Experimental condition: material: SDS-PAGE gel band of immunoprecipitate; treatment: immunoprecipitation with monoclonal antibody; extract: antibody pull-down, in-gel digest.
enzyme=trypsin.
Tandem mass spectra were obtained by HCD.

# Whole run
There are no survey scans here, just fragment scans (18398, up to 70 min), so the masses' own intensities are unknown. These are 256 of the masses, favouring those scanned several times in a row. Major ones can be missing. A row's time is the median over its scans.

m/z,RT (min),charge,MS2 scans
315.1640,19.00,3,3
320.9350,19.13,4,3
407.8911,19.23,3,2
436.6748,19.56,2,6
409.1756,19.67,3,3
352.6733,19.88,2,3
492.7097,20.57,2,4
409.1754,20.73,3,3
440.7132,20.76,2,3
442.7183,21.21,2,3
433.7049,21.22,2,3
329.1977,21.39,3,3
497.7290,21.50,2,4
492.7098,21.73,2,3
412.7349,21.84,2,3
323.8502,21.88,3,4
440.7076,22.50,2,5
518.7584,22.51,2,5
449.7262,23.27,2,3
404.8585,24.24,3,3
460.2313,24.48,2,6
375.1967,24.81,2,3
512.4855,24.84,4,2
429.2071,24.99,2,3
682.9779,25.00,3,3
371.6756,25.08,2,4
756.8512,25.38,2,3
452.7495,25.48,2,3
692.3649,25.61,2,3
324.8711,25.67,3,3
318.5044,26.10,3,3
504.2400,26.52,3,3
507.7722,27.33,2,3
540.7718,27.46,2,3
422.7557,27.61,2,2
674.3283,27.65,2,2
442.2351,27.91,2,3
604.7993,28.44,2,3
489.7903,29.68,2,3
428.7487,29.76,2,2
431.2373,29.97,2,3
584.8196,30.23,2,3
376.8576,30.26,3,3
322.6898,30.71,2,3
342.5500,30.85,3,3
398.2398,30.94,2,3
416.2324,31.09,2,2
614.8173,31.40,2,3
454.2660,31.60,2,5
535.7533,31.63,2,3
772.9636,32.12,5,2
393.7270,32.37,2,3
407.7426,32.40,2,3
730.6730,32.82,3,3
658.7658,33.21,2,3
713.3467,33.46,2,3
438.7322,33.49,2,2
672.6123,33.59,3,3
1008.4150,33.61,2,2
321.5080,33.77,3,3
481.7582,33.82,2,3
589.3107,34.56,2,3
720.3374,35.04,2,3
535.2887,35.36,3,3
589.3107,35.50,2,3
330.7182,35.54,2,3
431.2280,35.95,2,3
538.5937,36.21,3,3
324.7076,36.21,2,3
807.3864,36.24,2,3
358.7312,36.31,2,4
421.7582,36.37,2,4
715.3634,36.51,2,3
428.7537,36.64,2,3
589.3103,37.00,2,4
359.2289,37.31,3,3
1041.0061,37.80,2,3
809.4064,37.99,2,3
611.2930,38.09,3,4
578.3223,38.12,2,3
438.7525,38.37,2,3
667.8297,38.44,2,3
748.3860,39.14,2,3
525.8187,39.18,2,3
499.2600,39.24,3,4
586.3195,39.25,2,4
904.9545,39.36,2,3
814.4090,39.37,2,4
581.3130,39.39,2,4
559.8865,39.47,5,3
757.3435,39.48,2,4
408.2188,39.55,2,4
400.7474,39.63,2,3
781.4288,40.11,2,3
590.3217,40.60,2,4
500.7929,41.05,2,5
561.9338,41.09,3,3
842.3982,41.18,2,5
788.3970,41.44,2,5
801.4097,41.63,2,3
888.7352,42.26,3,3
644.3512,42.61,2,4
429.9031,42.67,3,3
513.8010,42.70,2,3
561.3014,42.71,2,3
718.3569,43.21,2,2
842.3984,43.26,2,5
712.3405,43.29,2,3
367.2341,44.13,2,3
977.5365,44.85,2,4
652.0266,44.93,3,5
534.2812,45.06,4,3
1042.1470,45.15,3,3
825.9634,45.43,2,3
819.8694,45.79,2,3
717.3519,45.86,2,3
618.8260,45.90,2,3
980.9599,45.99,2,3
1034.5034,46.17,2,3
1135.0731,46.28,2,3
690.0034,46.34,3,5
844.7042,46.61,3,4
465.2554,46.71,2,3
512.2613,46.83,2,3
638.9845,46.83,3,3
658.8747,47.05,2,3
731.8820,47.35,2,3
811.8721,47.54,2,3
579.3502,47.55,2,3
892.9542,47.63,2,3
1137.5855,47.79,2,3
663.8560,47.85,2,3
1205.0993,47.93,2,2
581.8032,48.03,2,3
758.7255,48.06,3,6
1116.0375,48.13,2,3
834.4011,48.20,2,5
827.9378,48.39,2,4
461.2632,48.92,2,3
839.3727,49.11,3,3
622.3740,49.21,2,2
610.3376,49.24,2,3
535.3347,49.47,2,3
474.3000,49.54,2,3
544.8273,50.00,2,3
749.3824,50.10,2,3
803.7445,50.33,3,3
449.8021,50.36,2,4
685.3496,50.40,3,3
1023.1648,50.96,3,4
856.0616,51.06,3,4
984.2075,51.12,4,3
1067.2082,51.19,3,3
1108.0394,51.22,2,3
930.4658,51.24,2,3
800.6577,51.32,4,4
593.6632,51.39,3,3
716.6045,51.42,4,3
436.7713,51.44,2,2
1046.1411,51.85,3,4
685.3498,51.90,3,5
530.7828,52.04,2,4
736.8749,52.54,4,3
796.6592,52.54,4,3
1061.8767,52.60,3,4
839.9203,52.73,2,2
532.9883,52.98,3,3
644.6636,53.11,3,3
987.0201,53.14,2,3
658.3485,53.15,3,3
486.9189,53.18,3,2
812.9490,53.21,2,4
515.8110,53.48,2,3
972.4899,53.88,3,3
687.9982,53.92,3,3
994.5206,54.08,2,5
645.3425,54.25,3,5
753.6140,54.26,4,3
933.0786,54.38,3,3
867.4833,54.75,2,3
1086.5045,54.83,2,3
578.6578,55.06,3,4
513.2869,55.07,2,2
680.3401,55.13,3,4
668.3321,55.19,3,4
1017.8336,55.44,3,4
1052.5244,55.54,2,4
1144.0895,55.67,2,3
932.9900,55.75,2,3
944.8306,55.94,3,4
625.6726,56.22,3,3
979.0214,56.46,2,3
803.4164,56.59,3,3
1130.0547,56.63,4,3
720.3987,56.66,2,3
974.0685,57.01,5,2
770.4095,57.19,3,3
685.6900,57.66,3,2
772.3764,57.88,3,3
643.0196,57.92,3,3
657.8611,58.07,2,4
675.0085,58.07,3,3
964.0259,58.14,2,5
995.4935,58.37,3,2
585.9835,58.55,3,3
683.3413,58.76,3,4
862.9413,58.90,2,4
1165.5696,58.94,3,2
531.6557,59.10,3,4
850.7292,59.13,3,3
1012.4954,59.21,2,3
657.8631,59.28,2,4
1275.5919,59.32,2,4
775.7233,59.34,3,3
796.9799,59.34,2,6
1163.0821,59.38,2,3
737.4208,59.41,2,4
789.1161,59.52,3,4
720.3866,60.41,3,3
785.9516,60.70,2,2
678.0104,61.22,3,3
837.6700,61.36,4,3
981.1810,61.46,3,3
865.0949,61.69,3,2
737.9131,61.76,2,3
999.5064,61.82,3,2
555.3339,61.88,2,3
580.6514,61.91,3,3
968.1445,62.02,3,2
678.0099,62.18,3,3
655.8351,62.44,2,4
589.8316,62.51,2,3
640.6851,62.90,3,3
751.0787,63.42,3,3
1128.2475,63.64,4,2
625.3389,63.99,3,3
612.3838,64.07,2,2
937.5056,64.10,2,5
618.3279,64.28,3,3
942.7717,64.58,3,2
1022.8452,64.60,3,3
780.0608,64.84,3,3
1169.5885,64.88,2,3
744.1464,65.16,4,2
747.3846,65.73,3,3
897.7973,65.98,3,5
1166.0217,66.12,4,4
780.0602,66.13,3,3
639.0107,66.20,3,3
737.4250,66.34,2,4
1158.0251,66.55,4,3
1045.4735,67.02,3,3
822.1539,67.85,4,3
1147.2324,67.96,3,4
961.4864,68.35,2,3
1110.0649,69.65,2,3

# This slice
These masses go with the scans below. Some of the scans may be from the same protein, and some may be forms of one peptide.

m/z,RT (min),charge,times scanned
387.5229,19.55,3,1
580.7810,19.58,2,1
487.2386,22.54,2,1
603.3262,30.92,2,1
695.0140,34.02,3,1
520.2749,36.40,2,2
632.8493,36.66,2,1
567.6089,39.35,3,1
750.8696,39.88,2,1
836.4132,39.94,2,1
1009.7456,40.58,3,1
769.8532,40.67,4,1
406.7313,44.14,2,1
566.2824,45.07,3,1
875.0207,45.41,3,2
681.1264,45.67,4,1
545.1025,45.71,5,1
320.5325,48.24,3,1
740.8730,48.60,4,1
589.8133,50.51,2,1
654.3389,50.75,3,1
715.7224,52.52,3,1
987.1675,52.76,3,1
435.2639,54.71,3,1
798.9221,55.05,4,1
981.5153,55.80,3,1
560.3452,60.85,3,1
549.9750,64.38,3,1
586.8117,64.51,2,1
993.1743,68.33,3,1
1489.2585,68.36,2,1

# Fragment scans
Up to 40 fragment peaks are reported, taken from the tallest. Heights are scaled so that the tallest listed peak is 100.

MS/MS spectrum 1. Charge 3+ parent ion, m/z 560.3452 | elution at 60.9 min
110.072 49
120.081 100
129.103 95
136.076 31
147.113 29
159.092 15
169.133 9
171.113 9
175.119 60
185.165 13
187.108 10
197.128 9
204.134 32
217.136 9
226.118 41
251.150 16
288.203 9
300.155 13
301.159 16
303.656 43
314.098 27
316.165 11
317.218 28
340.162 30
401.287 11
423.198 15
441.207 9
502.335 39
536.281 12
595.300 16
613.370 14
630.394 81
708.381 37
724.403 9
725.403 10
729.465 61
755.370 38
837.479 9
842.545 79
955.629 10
Top candidate: LGIPQNTILVQTLLR
How sure: 99%
Annotated peaks: 175.119 (y1) | 288.203 (y2) | 401.287 (y3) | 502.335 (y4) | 630.394 (y5) | 729.465 (y6) | 842.545 (y7) | 955.629 (y8) | 171.113 (b2) | 724.403 (b7) | 837.479 (b8) | 613.370 (y5-NH3) | 340.162 (int PQN) | 441.207 (int PQNT)

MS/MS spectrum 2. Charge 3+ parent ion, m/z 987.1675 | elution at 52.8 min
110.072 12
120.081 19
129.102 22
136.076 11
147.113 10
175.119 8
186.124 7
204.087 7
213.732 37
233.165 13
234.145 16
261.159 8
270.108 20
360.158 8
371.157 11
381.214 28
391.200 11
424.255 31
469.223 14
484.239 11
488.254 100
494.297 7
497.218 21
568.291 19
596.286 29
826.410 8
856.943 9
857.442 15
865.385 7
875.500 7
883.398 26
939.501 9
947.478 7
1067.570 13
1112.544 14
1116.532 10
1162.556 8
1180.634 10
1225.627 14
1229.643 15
Top candidate: LMDHVGTEPSIKEDQVIQLM[+15.9949]NAIFSK
How sure: 90%
Annotated peaks: 147.113 (y1) | 234.145 (y2) | 381.214 (y3) | 494.297 (y4) | 826.410 (y7) | 939.501 (y8) | 1180.634 (y10) | 360.158 (b3) | 497.218 (b4) | 596.286 (b5) | 883.398 (b8) | 129.102 (y1-H2O) | 875.500 (y8-CH4SO) | 865.385 (b8-H2O) | 1162.556 (b11-H2O) | 469.223 (a4) | 568.291 (a5) | 110.072 (imm H) | 120.081 (imm F)

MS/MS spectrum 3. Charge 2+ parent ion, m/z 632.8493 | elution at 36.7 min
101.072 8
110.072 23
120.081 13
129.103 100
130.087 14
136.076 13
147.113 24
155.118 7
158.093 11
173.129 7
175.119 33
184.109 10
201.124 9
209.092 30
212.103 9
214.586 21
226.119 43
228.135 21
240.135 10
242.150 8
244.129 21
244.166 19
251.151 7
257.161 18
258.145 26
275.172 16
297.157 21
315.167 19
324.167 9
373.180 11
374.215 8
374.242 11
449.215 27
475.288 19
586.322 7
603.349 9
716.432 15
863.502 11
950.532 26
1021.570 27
Top candidate: DKASFLQTVQK
How sure: 99%
Annotated peaks: 147.113 (y1) | 275.172 (y2) | 374.242 (y3) | 475.288 (y4) | 603.349 (y5) | 716.432 (y6) | 863.502 (y7) | 950.532 (y8) | 1021.570 (y9) | 244.129 (b2) | 315.167 (b3) | 129.103 (y1-H2O) | 130.087 (y1-NH3) | 257.161 (y2-H2O) | 258.145 (y2-NH3) | 586.322 (y5-NH3) | 226.119 (b2-H2O) | 297.157 (b3-H2O) | 173.129 (int TV-CO) | 201.124 (int TV) | 228.135 (int VQ) | 242.150 (int LQ) | 101.072 (imm Q) | 120.081 (imm F)

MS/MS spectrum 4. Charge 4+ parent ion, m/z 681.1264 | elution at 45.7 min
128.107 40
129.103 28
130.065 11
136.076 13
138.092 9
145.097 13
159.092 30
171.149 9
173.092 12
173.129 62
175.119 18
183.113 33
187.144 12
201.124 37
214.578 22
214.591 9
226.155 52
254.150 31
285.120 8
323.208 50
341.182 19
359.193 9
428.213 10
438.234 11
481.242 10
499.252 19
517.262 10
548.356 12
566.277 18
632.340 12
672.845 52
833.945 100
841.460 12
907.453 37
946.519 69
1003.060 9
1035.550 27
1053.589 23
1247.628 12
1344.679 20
Top candidate: VTASSGITIPKPPKPPDKPLMPYMR
How sure: 99%
Annotated peaks: 175.119 (y1) | 566.277 (y4) | 907.453 (y7) | 1035.550 (y8) | 1247.628 (y10) | 1344.679 (y11) | 672.845 (y11++) | 833.945 (y14++) | 946.519 (y16++) | 1003.060 (y17++) | 1053.589 (y18++) | 201.124 (b2) | 359.193 (b4) | 183.113 (b2-H2O) | 254.150 (b3-H2O) | 341.182 (b4-H2O) | 428.213 (b5-H2O) | 173.129 (a2) | 145.097 (int TA-CO) | 173.092 (int TA) | 226.155 (int PK) | 323.208 (int PKP) | 438.234 (int KPPD) | 548.356 (int PKPPK) | 632.340 (int PPKPPD) | 136.076 (imm Y)

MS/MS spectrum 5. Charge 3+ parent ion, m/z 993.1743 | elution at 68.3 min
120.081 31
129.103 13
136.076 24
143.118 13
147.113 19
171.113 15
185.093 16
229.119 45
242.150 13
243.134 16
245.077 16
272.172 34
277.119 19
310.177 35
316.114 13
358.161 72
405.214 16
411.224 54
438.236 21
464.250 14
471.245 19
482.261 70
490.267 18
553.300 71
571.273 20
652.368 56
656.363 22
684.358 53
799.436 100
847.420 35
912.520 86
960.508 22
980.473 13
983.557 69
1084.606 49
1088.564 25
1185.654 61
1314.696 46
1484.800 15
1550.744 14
Top candidate: LDELGGVYLQFEEGLETTALFVAATYK
How sure: 99%
Annotated peaks: 147.113 (y1) | 310.177 (y2) | 411.224 (y3) | 482.261 (y4) | 553.300 (y5) | 652.368 (y6) | 799.436 (y7) | 912.520 (y8) | 983.557 (y9) | 1084.606 (y10) | 1185.654 (y11) | 1314.696 (y12) | 1484.800 (y14) | 229.119 (b2) | 358.161 (b3) | 471.245 (b4) | 684.358 (b7) | 847.420 (b8) | 960.508 (b9) | 1088.564 (b10) | 1550.744 (b14) | 129.103 (y1-H2O) | 464.250 (y4-H2O) | 656.363 (a7) | 143.118 (int LG-CO) | 171.113 (int LG) | 242.150 (int LQ) | 243.134 (int EL) | 245.077 (int DE) | 277.119 (int FE) | 316.114 (int EEG) | 405.214 (int YLQ) | 120.081 (imm F) | 136.076 (imm Y)

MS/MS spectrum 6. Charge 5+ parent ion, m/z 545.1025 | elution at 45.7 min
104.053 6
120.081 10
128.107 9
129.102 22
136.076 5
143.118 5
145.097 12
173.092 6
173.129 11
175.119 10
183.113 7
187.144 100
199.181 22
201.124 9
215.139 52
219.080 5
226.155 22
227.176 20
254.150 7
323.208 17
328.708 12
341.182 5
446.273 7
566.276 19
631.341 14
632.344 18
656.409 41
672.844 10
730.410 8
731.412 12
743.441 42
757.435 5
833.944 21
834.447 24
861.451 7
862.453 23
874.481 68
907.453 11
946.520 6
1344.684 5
Same neutral mass as scan 4, at another charge and at about the same time. Recurring here: scan 4's b2, y1, y4, y7, y11, y11++, y14++ and y16++.
Top candidate: VTASSGITIPKPPKPPDKPLMPYMR
How sure: 90%
Annotated peaks: 175.119 (y1) | 566.276 (y4) | 907.453 (y7) | 1344.684 (y11) | 672.844 (y11++) | 833.944 (y14++) | 946.520 (y16++) | 201.124 (b2) | 183.113 (b2-H2O) | 254.150 (b3-H2O) | 341.182 (b4-H2O) | 173.129 (a2) | 323.208 (int PKP) | 632.344 (int PPKPPD) | 104.053 (imm M) | 136.076 (imm Y) | 834.447 (y14++ M+1)

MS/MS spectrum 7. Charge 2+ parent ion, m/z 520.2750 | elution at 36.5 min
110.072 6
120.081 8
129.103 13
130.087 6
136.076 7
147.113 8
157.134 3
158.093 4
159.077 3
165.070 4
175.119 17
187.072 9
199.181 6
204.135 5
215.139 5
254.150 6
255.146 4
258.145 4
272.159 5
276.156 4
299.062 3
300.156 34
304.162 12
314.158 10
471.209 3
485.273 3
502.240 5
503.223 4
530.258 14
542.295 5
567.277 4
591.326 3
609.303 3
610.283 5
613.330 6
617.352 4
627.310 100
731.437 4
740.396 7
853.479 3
Top candidate: ADLLPPEER
How sure: 99%
Annotated peaks: 175.119 (y1) | 304.162 (y2) | 530.258 (y4) | 627.310 (y5) | 314.158 (y5++) | 740.396 (y6) | 853.479 (y7) | 187.072 (b2) | 300.156 (b3) | 158.093 (y1-NH3) | 609.303 (y5-H2O) | 610.283 (y5-NH3) | 159.077 (a2) | 272.159 (a3)

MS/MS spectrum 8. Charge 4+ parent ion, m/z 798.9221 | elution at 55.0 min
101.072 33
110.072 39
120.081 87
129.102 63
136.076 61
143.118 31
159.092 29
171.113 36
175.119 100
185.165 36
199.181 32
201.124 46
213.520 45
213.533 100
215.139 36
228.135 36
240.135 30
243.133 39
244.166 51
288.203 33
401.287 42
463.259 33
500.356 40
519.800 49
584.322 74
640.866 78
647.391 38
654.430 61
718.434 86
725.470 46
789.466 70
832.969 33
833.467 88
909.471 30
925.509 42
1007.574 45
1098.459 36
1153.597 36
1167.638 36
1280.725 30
Top candidate: KATRPEELLELLGGSHDLDSNQAAM[+15.9949]VLIR
How sure: 90%
Annotated peaks: 175.119 (y1) | 288.203 (y2) | 401.287 (y3) | 500.356 (y4) | 647.391 (y5) | 718.434 (y6) | 789.466 (y7) | 925.509 (b8) | 463.259 (b8++) | 519.800 (b9++) | 1167.638 (b10) | 584.322 (b10++) | 1280.725 (b11) | 640.866 (b11++) | 654.430 (y6-CH4SO) | 725.470 (y7-CH4SO) | 143.118 (int LG-CO) | 171.113 (int LG) | 215.139 (int EL-CO) | 228.135 (int LGG) | 243.133 (int EL) | 101.072 (imm Q) | 110.072 (imm H)

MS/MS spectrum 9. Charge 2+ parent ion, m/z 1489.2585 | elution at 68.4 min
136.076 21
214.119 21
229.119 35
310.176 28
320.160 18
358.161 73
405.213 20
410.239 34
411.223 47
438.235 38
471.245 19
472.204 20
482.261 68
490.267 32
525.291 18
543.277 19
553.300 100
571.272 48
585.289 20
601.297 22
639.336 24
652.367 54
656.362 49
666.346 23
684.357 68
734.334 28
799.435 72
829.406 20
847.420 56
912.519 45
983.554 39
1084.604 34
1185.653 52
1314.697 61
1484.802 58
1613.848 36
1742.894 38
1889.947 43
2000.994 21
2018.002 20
Same neutral mass as scan 5, at another charge and at about the same time. Recurring here: that scan's y6, y7, y8, y9, y10, y11, y12 and y14.
Top candidate: LDELGGVYLQFEEGLETTALFVAATYK
How sure: 99%
Annotated peaks: 310.176 (y2) | 411.223 (y3) | 482.261 (y4) | 553.300 (y5) | 652.367 (y6) | 799.435 (y7) | 912.519 (y8) | 983.554 (y9) | 1084.604 (y10) | 1185.653 (y11) | 1314.697 (y12) | 1484.802 (y14) | 1613.848 (y15) | 1742.894 (y16) | 1889.947 (y17) | 2018.002 (y18) | 229.119 (b2) | 358.161 (b3) | 471.245 (b4) | 585.289 (b6) | 684.357 (b7) | 847.420 (b8) | 2000.994 (y18-NH3) | 666.346 (b7-H2O) | 829.406 (b8-H2O) | 656.362 (a7) | 214.119 (int GGV) | 320.160 (int GVY) | 405.213 (int YLQ) | 136.076 (imm Y)

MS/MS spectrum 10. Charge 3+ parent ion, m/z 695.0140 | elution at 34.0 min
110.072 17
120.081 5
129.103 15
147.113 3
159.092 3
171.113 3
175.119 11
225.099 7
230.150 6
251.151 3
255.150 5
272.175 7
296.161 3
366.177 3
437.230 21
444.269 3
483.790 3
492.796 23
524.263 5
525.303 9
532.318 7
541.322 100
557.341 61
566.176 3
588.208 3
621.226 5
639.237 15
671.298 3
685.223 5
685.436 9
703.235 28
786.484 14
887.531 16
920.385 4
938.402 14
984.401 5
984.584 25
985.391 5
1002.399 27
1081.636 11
Top candidate: WLHSM[+15.9949]TDDPPTTKPLTAR
How sure: 99%
Annotated peaks: 175.119 (y1) | 557.341 (y5) | 685.436 (y6) | 786.484 (y7) | 887.531 (y8) | 444.269 (y8++) | 984.584 (y9) | 492.796 (y9++) | 1081.636 (y10) | 541.322 (y10++) | 437.230 (b3) | 524.263 (b4) | 671.298 (b5) | 1002.399 (b8) | 483.790 (y9-H2O++) | 532.318 (y10-H2O++) | 938.402 (b8-CH4SO) | 272.175 (a2) | 225.099 (int HS) | 230.150 (int TK) | 251.151 (int LH) | 296.161 (int PPT) | 525.303 (int PPTTK) | 110.072 (imm H) | 159.092 (imm W)

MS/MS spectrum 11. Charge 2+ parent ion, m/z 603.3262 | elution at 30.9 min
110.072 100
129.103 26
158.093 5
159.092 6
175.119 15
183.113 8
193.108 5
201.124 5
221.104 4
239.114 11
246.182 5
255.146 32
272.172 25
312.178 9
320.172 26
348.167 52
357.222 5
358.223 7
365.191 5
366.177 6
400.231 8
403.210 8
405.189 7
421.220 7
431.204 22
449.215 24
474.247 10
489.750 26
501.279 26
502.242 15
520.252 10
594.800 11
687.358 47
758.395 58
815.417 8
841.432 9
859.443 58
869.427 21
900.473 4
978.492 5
Top candidate: LKEEIEVM[+15.9949]AK
How sure: 60%
Annotated peaks: 365.191 (y3) | 129.103 (y1-H2O) | 201.124 (y2-NH3) | 900.473 (y8-CH4SO)

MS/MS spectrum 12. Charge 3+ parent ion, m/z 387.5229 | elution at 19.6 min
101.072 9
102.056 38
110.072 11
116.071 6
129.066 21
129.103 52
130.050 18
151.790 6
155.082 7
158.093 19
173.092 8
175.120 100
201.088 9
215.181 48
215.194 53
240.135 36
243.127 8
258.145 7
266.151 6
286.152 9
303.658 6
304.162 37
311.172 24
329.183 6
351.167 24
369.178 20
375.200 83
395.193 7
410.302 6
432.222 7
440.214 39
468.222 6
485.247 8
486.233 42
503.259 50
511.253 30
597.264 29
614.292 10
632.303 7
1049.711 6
Top candidate: EKEAAEQAER
How sure: 99%
Annotated peaks: 175.120 (y1) | 304.162 (y2) | 375.200 (y3) | 503.259 (y4) | 632.303 (y5) | 258.145 (b2) | 158.093 (y1-NH3) | 286.152 (y2-H2O) | 485.247 (y4-H2O) | 486.233 (y4-NH3) | 243.127 (y4-H2O++) | 614.292 (y5-H2O) | 240.135 (b2-H2O) | 369.178 (b3-H2O) | 440.214 (b4-H2O) | 511.253 (b5-H2O) | 102.056 (a1) | 173.092 (int EA-CO) | 201.088 (int EA) | 311.172 (int KEA-H2O) | 329.183 (int KEA) | 101.072 (imm Q)

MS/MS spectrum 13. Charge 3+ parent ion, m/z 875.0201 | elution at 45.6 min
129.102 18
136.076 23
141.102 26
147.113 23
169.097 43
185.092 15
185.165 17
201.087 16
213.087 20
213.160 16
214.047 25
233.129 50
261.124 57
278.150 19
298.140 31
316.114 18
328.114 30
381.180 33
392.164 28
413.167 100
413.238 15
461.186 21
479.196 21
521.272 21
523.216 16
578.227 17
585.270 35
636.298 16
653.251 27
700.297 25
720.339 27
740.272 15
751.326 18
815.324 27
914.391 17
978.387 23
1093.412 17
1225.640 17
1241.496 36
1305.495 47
Top candidate: GEPYMSIQPAEDPDDYDDGFSM[+15.9949]K
How sure: 90%
Annotated peaks: 147.113 (y1) | 381.180 (y3) | 585.270 (y5) | 700.297 (y6) | 815.324 (y7) | 978.387 (y8) | 1093.412 (y9) | 1305.495 (y11) | 653.251 (y11++) | 578.227 (b5) | 129.102 (y1-H2O) | 521.272 (y5-CH4SO) | 636.298 (y6-CH4SO) | 751.326 (y7-CH4SO) | 914.391 (y8-CH4SO) | 1241.496 (y11-CH4SO) | 298.140 (int PAE) | 316.114 (int AED) | 328.114 (int DPD) | 392.164 (int PYM) | 413.167 (int PAED) | 479.196 (int PYMS) | 720.339 (int PYMSIQ) | 136.076 (imm Y)

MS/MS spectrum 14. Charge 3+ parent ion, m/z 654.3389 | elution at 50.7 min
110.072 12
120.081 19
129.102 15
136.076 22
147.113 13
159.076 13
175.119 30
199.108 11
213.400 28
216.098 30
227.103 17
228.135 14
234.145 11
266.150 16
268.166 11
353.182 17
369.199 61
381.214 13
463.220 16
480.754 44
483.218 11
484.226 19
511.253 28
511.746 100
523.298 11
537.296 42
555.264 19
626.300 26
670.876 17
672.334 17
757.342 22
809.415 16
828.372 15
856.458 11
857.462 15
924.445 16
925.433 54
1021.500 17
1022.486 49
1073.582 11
Top candidate: TGGLGDVLGGLPPAMAANGHR
How sure: 90%
Annotated peaks: 175.119 (y1) | 369.199 (y3) | 924.445 (y9) | 1021.500 (y10) | 511.253 (y10++) | 159.076 (b2) | 216.098 (b3) | 483.218 (b6-H2O) | 809.415 (b10-H2O) | 228.135 (int GGL) | 266.150 (int PPA) | 268.166 (int GLP) | 110.072 (imm H)

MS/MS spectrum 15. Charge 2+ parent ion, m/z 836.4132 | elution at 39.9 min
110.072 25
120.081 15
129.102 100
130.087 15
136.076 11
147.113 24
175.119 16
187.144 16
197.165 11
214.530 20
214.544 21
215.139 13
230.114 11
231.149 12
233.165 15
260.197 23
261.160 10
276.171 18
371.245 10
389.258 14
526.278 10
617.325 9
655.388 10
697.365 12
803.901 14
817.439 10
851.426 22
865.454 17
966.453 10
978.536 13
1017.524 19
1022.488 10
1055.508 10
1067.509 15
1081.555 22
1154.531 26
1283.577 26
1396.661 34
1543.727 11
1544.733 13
Top candidate: KFLESTDSFNNELK
How sure: 99%
Annotated peaks: 147.113 (y1) | 260.197 (y2) | 617.325 (y5) | 851.426 (y7) | 966.453 (y8) | 1067.509 (y9) | 1154.531 (y10) | 1396.661 (y12) | 1543.727 (y13) | 276.171 (b2) | 389.258 (b3) | 1055.508 (b9) | 129.102 (y1-H2O) | 130.087 (y1-NH3) | 371.245 (b3-H2O) | 120.081 (imm F) | 1544.733 (y13 M+1)

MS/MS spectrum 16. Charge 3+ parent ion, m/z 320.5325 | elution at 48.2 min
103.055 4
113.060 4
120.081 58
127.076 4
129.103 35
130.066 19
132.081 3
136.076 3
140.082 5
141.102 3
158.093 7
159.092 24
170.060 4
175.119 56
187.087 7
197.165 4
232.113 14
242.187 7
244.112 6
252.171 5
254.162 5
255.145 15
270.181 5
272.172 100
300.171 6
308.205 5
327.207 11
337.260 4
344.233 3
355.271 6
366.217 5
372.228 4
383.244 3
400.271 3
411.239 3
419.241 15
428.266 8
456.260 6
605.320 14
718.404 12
Top candidate: LKLWFPR
How sure: 99%
Annotated peaks: 175.119 (y1) | 272.172 (y2) | 419.241 (y3) | 605.320 (y4) | 718.404 (y5) | 242.187 (b2) | 355.271 (b3) | 158.093 (y1-NH3) | 254.162 (y2-H2O) | 255.145 (y2-NH3) | 337.260 (b3-H2O) | 300.171 (int LW) | 428.266 (int KLW) | 120.081 (imm F) | 159.092 (imm W)

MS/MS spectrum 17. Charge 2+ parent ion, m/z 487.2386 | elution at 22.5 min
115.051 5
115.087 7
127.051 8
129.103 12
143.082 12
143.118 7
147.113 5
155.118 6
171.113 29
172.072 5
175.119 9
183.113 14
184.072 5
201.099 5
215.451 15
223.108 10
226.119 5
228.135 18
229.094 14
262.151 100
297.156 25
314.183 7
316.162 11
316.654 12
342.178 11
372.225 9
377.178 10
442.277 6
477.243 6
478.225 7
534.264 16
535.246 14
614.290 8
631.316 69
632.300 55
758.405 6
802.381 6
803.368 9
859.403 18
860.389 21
Top candidate: LGGNPGTN[+0.9840]SR
How sure: 99%
Annotated peaks: 175.119 (y1) | 262.151 (y2) | 377.178 (y3) | 478.225 (y4) | 535.246 (y5) | 632.300 (y6) | 316.654 (y6++) | 803.368 (y8) | 860.389 (y9) | 171.113 (b2) | 228.135 (b3) | 342.178 (b4) | 614.290 (y6-H2O) | 143.118 (a2) | 314.183 (a4) | 115.051 (int GG) | 172.072 (int GN) | 229.094 (int GGN)

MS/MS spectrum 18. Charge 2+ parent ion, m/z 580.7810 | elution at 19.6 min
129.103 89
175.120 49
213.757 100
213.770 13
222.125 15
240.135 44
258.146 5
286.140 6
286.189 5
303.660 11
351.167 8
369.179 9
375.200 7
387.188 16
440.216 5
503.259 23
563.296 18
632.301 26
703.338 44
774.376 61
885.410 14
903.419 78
Same neutral mass as scan 12, in a different charge state and at about the same time. The peaks in common include scan 12's b2, y1, y3, y4 and y5.
Top candidate: EKEAAEQAER
How sure: 99%
Annotated peaks: 175.120 (y1) | 375.200 (y3) | 503.259 (y4) | 632.301 (y5) | 703.338 (y6) | 774.376 (y7) | 903.419 (y8) | 258.146 (b2) | 387.188 (b3) | 885.410 (y8-H2O) | 240.135 (b2-H2O) | 369.179 (b3-H2O) | 440.216 (b4-H2O)

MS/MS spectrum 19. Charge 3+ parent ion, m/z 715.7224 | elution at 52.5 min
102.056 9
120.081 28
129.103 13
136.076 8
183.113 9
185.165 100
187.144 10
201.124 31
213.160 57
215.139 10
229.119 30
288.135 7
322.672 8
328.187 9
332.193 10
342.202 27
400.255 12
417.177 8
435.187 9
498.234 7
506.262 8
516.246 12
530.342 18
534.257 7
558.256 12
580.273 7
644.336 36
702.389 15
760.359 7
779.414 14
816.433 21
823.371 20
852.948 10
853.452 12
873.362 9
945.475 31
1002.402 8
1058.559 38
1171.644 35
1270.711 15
Top candidate: IVEVFGTEVLLENGDINRK
How sure: 99%
Annotated peaks: 530.342 (y4) | 702.389 (y6) | 816.433 (y7) | 945.475 (y8) | 1058.559 (y9) | 1171.644 (y10) | 1270.711 (y11) | 779.414 (y14++) | 852.948 (y15++) | 213.160 (b2) | 342.202 (b3) | 129.103 (y1-H2O) | 185.165 (a2) | 201.124 (int VE-CO) | 229.119 (int VE) | 328.187 (int VEV) | 435.187 (int FGTE) | 102.056 (imm E) | 120.081 (imm F) | 853.452 (y15++ M+1)

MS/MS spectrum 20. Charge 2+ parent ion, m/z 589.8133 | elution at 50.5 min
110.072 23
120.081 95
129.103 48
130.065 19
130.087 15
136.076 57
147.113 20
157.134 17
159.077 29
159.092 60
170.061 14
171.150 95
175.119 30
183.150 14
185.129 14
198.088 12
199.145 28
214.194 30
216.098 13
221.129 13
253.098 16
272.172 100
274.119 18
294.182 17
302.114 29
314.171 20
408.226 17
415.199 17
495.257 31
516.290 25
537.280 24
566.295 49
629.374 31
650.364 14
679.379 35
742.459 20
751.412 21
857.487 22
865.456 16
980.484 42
Top candidate: SSFDLLNLNR
How sure: 99%
Annotated peaks: 175.119 (y1) | 516.290 (y4) | 629.374 (y5) | 742.459 (y6) | 857.487 (y7) | 120.081 (imm F)

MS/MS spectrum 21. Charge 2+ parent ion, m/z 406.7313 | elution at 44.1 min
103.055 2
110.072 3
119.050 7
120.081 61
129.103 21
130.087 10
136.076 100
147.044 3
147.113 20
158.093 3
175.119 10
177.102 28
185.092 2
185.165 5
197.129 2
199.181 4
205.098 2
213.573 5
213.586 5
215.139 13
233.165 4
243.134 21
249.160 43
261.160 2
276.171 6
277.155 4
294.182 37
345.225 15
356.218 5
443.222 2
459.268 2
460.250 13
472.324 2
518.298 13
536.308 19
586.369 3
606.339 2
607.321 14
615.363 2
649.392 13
Top candidate: unknown

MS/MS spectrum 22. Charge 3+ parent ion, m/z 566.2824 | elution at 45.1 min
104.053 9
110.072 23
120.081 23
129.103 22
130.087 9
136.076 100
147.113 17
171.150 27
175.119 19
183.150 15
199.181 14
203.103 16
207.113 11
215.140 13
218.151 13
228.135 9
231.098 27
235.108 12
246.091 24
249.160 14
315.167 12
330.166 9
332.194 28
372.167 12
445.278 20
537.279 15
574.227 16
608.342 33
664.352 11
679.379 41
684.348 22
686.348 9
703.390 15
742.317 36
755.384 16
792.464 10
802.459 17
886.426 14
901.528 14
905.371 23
Top candidate: AYHN[+0.9840]SPAYLAYINAK
How sure: 95%
Annotated peaks: 147.113 (y1) | 218.151 (y2) | 332.194 (y3) | 445.278 (y4) | 608.342 (y5) | 679.379 (y6) | 792.464 (y7) | 235.108 (b2) | 372.167 (b3) | 574.227 (b5) | 742.317 (b7) | 129.103 (y1-H2O) | 130.087 (y1-NH3) | 315.167 (y3-NH3) | 207.113 (a2) | 228.135 (int IN) | 110.072 (imm H) | 136.076 (imm Y)

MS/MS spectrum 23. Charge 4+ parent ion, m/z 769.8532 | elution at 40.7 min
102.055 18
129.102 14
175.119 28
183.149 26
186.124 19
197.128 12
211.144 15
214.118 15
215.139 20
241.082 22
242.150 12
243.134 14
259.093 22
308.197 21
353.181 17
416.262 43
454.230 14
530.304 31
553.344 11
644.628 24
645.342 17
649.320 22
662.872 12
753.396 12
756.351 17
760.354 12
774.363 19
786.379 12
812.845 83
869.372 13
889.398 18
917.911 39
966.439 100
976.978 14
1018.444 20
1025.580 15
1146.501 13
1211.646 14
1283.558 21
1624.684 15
Top candidate: ELQTSSAGLEEPPLPEDHQEEDDNLQR
How sure: 99%
Annotated peaks: 175.119 (y1) | 416.262 (y3) | 530.304 (y4) | 760.354 (y6) | 889.398 (y7) | 1018.444 (y8) | 1146.501 (y9) | 1283.558 (y10) | 1624.684 (y13) | 812.845 (y13++) | 917.911 (y15++) | 966.439 (y16++) | 644.628 (y16+++) | 243.134 (b2) | 774.363 (b8) | 353.181 (b3-H2O) | 454.230 (b4-H2O) | 756.351 (b8-H2O) | 102.055 (a1) | 215.139 (a2) | 183.149 (int PL-CO) | 211.144 (int PL) | 241.082 (int EE-H2O) | 242.150 (int LQ) | 259.093 (int EE) | 308.197 (int PPL) | 649.320 (int PPLPED)

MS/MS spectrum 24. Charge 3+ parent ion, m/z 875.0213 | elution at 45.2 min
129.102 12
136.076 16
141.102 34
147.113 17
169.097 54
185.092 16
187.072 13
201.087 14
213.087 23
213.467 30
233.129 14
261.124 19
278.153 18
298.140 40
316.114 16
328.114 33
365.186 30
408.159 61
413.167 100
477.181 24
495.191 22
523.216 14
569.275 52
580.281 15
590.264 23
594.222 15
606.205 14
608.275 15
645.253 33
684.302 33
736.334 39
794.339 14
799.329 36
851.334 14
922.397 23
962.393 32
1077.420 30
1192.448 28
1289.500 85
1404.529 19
Top candidate: GEPYM[+15.9949]SIQPAEDPDDYDDGFSMK
How sure: 99%
Annotated peaks: 147.113 (y1) | 278.153 (y2) | 365.186 (y3) | 569.275 (y5) | 684.302 (y6) | 799.329 (y7) | 962.393 (y8) | 1077.420 (y9) | 1192.448 (y10) | 1289.500 (y11) | 645.253 (y11++) | 1404.529 (y12) | 851.334 (y15++) | 187.072 (b2) | 594.222 (b5) | 794.339 (b7) | 922.397 (b8) | 129.102 (y1-H2O) | 261.124 (y2-NH3) | 141.102 (int PA-CO) | 169.097 (int PA) | 185.092 (int DP-CO) | 201.087 (int AE) | 213.087 (int DP) | 298.140 (int PAE) | 316.114 (int AED) | 328.114 (int DPD) | 408.159 (int PYM[+15.9949]) | 413.167 (int PAED) | 495.191 (int PYM[+15.9949]S) | 606.205 (int PDDYD) | 608.275 (int PYM[+15.9949]SI) | 736.334 (int PYM[+15.9949]SIQ) | 136.076 (imm Y)

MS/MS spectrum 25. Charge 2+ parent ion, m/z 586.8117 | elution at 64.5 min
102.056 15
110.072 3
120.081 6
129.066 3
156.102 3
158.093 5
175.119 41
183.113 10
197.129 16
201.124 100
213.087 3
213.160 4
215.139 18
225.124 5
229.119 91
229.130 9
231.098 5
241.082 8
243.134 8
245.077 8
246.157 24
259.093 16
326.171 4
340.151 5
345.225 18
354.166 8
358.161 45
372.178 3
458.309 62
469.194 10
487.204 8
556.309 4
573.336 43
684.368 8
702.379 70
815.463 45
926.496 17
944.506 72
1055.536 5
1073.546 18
Top candidate: VEEIEDLVAR
How sure: 99%
Annotated peaks: 175.119 (y1) | 246.157 (y2) | 345.225 (y3) | 458.309 (y4) | 573.336 (y5) | 702.379 (y6) | 815.463 (y7) | 944.506 (y8) | 1073.546 (y9) | 229.119 (b2) | 358.161 (b3) | 158.093 (y1-NH3) | 229.130 (y2-NH3) | 556.309 (y5-NH3) | 684.368 (y6-H2O) | 926.496 (y8-H2O) | 1055.536 (y9-H2O) | 340.151 (b3-H2O) | 201.124 (a2) | 213.160 (int LV) | 215.139 (int EI-CO) | 225.124 (int EI-H2O) | 231.098 (int EE-CO) | 241.082 (int EE-H2O) | 243.134 (int EI) | 245.077 (int ED) | 259.093 (int EE) | 354.166 (int EEI-H2O) | 372.178 (int EEI) | 487.204 (int EIED) | 102.056 (imm E)

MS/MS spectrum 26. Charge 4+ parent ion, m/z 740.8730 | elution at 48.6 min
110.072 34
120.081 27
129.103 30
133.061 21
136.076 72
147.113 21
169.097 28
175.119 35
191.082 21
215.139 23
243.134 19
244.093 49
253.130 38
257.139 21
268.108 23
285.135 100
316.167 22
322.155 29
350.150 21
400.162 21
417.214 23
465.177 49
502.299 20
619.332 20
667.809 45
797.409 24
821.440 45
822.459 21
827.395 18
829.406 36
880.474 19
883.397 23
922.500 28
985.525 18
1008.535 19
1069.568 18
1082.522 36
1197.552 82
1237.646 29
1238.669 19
Top candidate: unknown

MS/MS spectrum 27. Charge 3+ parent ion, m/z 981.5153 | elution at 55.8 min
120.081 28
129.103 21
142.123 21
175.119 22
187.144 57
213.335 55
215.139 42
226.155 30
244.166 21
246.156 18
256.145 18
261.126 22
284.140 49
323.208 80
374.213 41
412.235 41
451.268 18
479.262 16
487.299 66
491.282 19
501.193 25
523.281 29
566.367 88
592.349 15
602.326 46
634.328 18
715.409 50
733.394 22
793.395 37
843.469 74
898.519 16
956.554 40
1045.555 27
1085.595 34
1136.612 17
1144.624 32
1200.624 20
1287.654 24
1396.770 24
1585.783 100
Top candidate: no reliable match

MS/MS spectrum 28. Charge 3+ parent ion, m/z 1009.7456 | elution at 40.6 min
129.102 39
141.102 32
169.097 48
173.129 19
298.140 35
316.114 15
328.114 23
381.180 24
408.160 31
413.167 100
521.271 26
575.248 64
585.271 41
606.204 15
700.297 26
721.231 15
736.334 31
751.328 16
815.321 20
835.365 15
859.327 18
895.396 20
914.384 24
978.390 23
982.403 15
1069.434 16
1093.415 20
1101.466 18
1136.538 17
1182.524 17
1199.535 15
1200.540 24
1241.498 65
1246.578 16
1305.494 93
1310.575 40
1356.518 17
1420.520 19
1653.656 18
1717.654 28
Relative to scan 13, the neutral mass is about 404.18 Da heavier. Shared peaks include that scan's y3, y5, y6, y7, y8, y9 and y11. Moved by the same mass: that scan's b5 to 982.403 (b8 here).
Top candidate: MEKGEPYM[+15.9949]SIQPAEDPDDYDDGFSM[+15.9949]K
How sure: 99%
Annotated peaks: 381.180 (y3) | 585.271 (y5) | 700.297 (y6) | 815.321 (y7) | 978.390 (y8) | 1093.415 (y9) | 1305.494 (y11) | 1420.520 (y12) | 1717.654 (y15) | 859.327 (y15++) | 575.248 (b5) | 835.365 (b7) | 982.403 (b8) | 1069.434 (b9) | 1182.524 (b10) | 1310.575 (b11) | 129.102 (y1-H2O) | 521.271 (y5-CH4SO) | 751.328 (y7-CH4SO) | 914.384 (y8-CH4SO) | 1356.518 (y12-CH4SO) | 1653.656 (y15-CH4SO) | 1246.578 (b11-CH4SO) | 1241.498 (b22-H2O++) | 141.102 (int PA-CO) | 169.097 (int PA) | 298.140 (int PAE) | 316.114 (int AED) | 328.114 (int DPD) | 408.160 (int PYM[+15.9949]) | 413.167 (int PAED) | 606.204 (int PDDYD) | 721.231 (int PDDYDD) | 736.334 (int PYM[+15.9949]SIQ)

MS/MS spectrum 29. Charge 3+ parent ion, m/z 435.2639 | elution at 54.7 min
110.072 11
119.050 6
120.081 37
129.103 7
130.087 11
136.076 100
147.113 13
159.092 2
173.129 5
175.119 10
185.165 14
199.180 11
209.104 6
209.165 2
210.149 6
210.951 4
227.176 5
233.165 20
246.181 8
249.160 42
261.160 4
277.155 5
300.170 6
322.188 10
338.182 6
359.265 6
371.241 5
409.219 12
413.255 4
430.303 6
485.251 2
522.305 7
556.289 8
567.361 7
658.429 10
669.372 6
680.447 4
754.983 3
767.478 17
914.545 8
Top candidate: YLLFSLHAIVK
How sure: 99%
Annotated peaks: 147.113 (y1) | 246.181 (y2) | 359.265 (y3) | 430.303 (y4) | 567.361 (y5) | 680.447 (y6) | 767.478 (y7) | 914.545 (y8) | 277.155 (b2) | 129.103 (y1-H2O) | 130.087 (y1-NH3) | 249.160 (a2) | 199.180 (int LL-CO) | 209.104 (int HA) | 227.176 (int LL) | 233.165 (int LF-CO) | 261.160 (int LF) | 322.188 (int LHA) | 338.182 (int SLH) | 409.219 (int SLHA) | 485.251 (int FSLH) | 110.072 (imm H) | 120.081 (imm F) | 136.076 (imm Y)

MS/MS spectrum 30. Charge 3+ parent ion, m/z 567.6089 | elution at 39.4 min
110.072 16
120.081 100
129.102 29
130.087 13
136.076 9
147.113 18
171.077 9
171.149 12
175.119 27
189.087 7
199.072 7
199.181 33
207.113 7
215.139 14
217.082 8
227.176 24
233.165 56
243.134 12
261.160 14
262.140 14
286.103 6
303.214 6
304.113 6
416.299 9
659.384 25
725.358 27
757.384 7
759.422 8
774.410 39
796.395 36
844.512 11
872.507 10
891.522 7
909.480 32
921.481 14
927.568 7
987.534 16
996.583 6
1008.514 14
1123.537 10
Top candidate: FLESTDSFN[+0.9840]NELKR
How sure: 98%
Annotated peaks: 175.119 (y1) | 303.214 (y2) | 416.299 (y3) | 659.384 (y5) | 774.410 (y6) | 921.481 (y7) | 1008.514 (y8) | 1123.537 (y9) | 261.160 (b2) | 757.384 (y6-NH3) | 233.165 (a2) | 171.077 (int ST-H2O) | 189.087 (int ST) | 199.072 (int ES-H2O) | 215.139 (int LE-CO) | 217.082 (int ES) | 243.134 (int LE) | 286.103 (int STD-H2O) | 304.113 (int STD) | 120.081 (imm F)

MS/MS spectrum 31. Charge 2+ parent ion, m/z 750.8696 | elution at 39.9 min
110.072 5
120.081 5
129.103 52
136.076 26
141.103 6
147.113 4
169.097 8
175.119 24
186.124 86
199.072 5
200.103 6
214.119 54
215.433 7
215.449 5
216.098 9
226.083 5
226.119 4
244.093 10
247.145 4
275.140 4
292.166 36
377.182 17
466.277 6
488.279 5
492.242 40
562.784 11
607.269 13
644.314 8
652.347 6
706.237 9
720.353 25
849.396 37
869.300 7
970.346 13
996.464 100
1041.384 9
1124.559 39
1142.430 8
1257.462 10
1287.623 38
Top candidate: NVYKFELDTSER
How sure: 99%
Annotated peaks: 175.119 (y1) | 492.242 (y4) | 607.269 (y5) | 720.353 (y6) | 849.396 (y7) | 996.464 (y8) | 1124.559 (y9) | 562.784 (y9++) | 1287.623 (y10) | 644.314 (y10++) | 214.119 (b2) | 377.182 (b3) | 652.347 (b5) | 186.124 (a2) | 292.166 (int YK) | 120.081 (imm F) | 136.076 (imm Y)

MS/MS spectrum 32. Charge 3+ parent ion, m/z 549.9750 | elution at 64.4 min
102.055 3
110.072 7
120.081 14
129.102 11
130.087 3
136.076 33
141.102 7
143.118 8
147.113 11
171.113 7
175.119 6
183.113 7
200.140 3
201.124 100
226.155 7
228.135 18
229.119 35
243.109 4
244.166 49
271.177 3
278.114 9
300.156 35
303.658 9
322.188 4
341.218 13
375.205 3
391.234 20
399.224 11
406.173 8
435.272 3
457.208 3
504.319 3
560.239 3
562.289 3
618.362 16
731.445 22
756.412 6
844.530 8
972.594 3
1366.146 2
Top candidate: DLAVYNQLLNIFPK
How sure: 99%
Annotated peaks: 147.113 (y1) | 244.166 (y2) | 391.234 (y3) | 504.319 (y4) | 618.362 (y5) | 731.445 (y6) | 844.530 (y7) | 972.594 (y8) | 229.119 (b2) | 300.156 (b3) | 399.224 (b4) | 562.289 (b5) | 129.102 (y1-H2O) | 130.087 (y1-NH3) | 226.155 (y2-H2O) | 201.124 (a2) | 143.118 (int AV-CO) | 171.113 (int AV) | 200.140 (int LN-CO) | 228.135 (int LN) | 243.109 (int NQ) | 278.114 (int YN) | 341.218 (int LLN) | 375.205 (int NIF) | 406.173 (int YNQ) | 120.081 (imm F) | 136.076 (imm Y)

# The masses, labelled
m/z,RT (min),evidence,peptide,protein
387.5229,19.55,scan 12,EKEAAEQAER,SMARCE1
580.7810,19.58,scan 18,EKEAAEQAER,SMARCE1
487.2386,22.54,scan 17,LGGNPGTN[+0.9840]SR,SMARCE1
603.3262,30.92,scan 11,LKEEIEVM[+15.9949]AK (uncertain),"ZMPSTE24, if the peptide is right"
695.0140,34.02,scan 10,WLHSM[+15.9949]TDDPPTTKPLTAR,NDUFA12
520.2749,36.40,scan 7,ADLLPPEER,ECSIT
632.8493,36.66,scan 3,DKASFLQTVQK,ECSIT
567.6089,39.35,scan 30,FLESTDSFN[+0.9840]NELKR,SMARCE1
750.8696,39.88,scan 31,NVYKFELDTSER,RPN2
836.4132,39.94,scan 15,KFLESTDSFNNELK,SMARCE1
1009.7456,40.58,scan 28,MEKGEPYM[+15.9949]SIQPAEDPDDYDDGFSM[+15.9949]K,SMARCE1
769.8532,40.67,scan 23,ELQTSSAGLEEPPLPEDHQEEDDNLQR,ECSIT
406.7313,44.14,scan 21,not assigned,-
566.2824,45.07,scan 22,AYHN[+0.9840]SPAYLAYINAK,SMARCE1
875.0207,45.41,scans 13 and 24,GEPYM[+15.9949]SIQPAEDPDDYDDGFSMK,SMARCE1
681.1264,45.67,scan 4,VTASSGITIPKPPKPPDKPLMPYMR,SMARCE1
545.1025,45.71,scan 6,VTASSGITIPKPPKPPDKPLMPYMR,SMARCE1
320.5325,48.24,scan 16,LKLWFPR,ECSIT
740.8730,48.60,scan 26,not assigned,-
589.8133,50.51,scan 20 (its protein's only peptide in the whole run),SSFDLLNLNR,INTS6L (rests on one peptide)
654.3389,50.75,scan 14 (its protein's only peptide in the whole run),TGGLGDVLGGLPPAMAANGHR,WAXY (rests on one peptide)
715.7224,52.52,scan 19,IVEVFGTEVLLENGDINRK,DCAKD
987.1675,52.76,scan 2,LMDHVGTEPSIKEDQVIQLM[+15.9949]NAIFSK,RPN2
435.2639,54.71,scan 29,YLLFSLHAIVK,FASTKD2
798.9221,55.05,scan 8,KATRPEELLELLGGSHDLDSNQAAM[+15.9949]VLIR,TBRG4
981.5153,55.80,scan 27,not assigned,-
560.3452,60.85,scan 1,LGIPQNTILVQTLLR,FASTKD2
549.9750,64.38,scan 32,DLAVYNQLLNIFPK,ECSIT
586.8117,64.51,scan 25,VEEIEDLVAR,RPN2
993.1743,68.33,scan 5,LDELGGVYLQFEEGLETTALFVAATYK,RPN2
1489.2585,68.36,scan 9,LDELGGVYLQFEEGLETTALFVAATYK,RPN2

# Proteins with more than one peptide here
- Scans 1 and 29: 2 peptides of FAST kinase domain-containing protein 2, mitochondrial (FASTKD2, Q9NYY8, Homo sapiens). These scans cover residues 231-256 of its 710 residues.
- Scans 2, 5, 9, 25 and 31: 4 peptides of Dolichyl-diphosphooligosaccharide--protein glycosyltransferase subunit 2 (RPN2, P04844, Homo sapiens). These scans cover residues 181-243 and 457-468 of its 631 residues.
- Scans 3, 7, 16, 23 and 32: 5 peptides of Evolutionarily conserved signaling intermediate in Toll pathway, mitochondrial (ECSIT, Q9BQ95, Homo sapiens). These scans cover residues 85-95, 125-138, 200-206, 307-315 and 399-425 of its 431 residues.
- Scans 4, 6, 12, 13, 15, 17, 18, 22, 24, 28 and 30: 8 peptides of SWI/SNF-related matrix-associated actin-dependent regulator of chromatin subfamily E member 1 (SMARCE1, Q969G3, Homo sapiens). These scans cover residues 41-75, 132-146, 164-189, 258-272 and 304-313 of its 411 residues.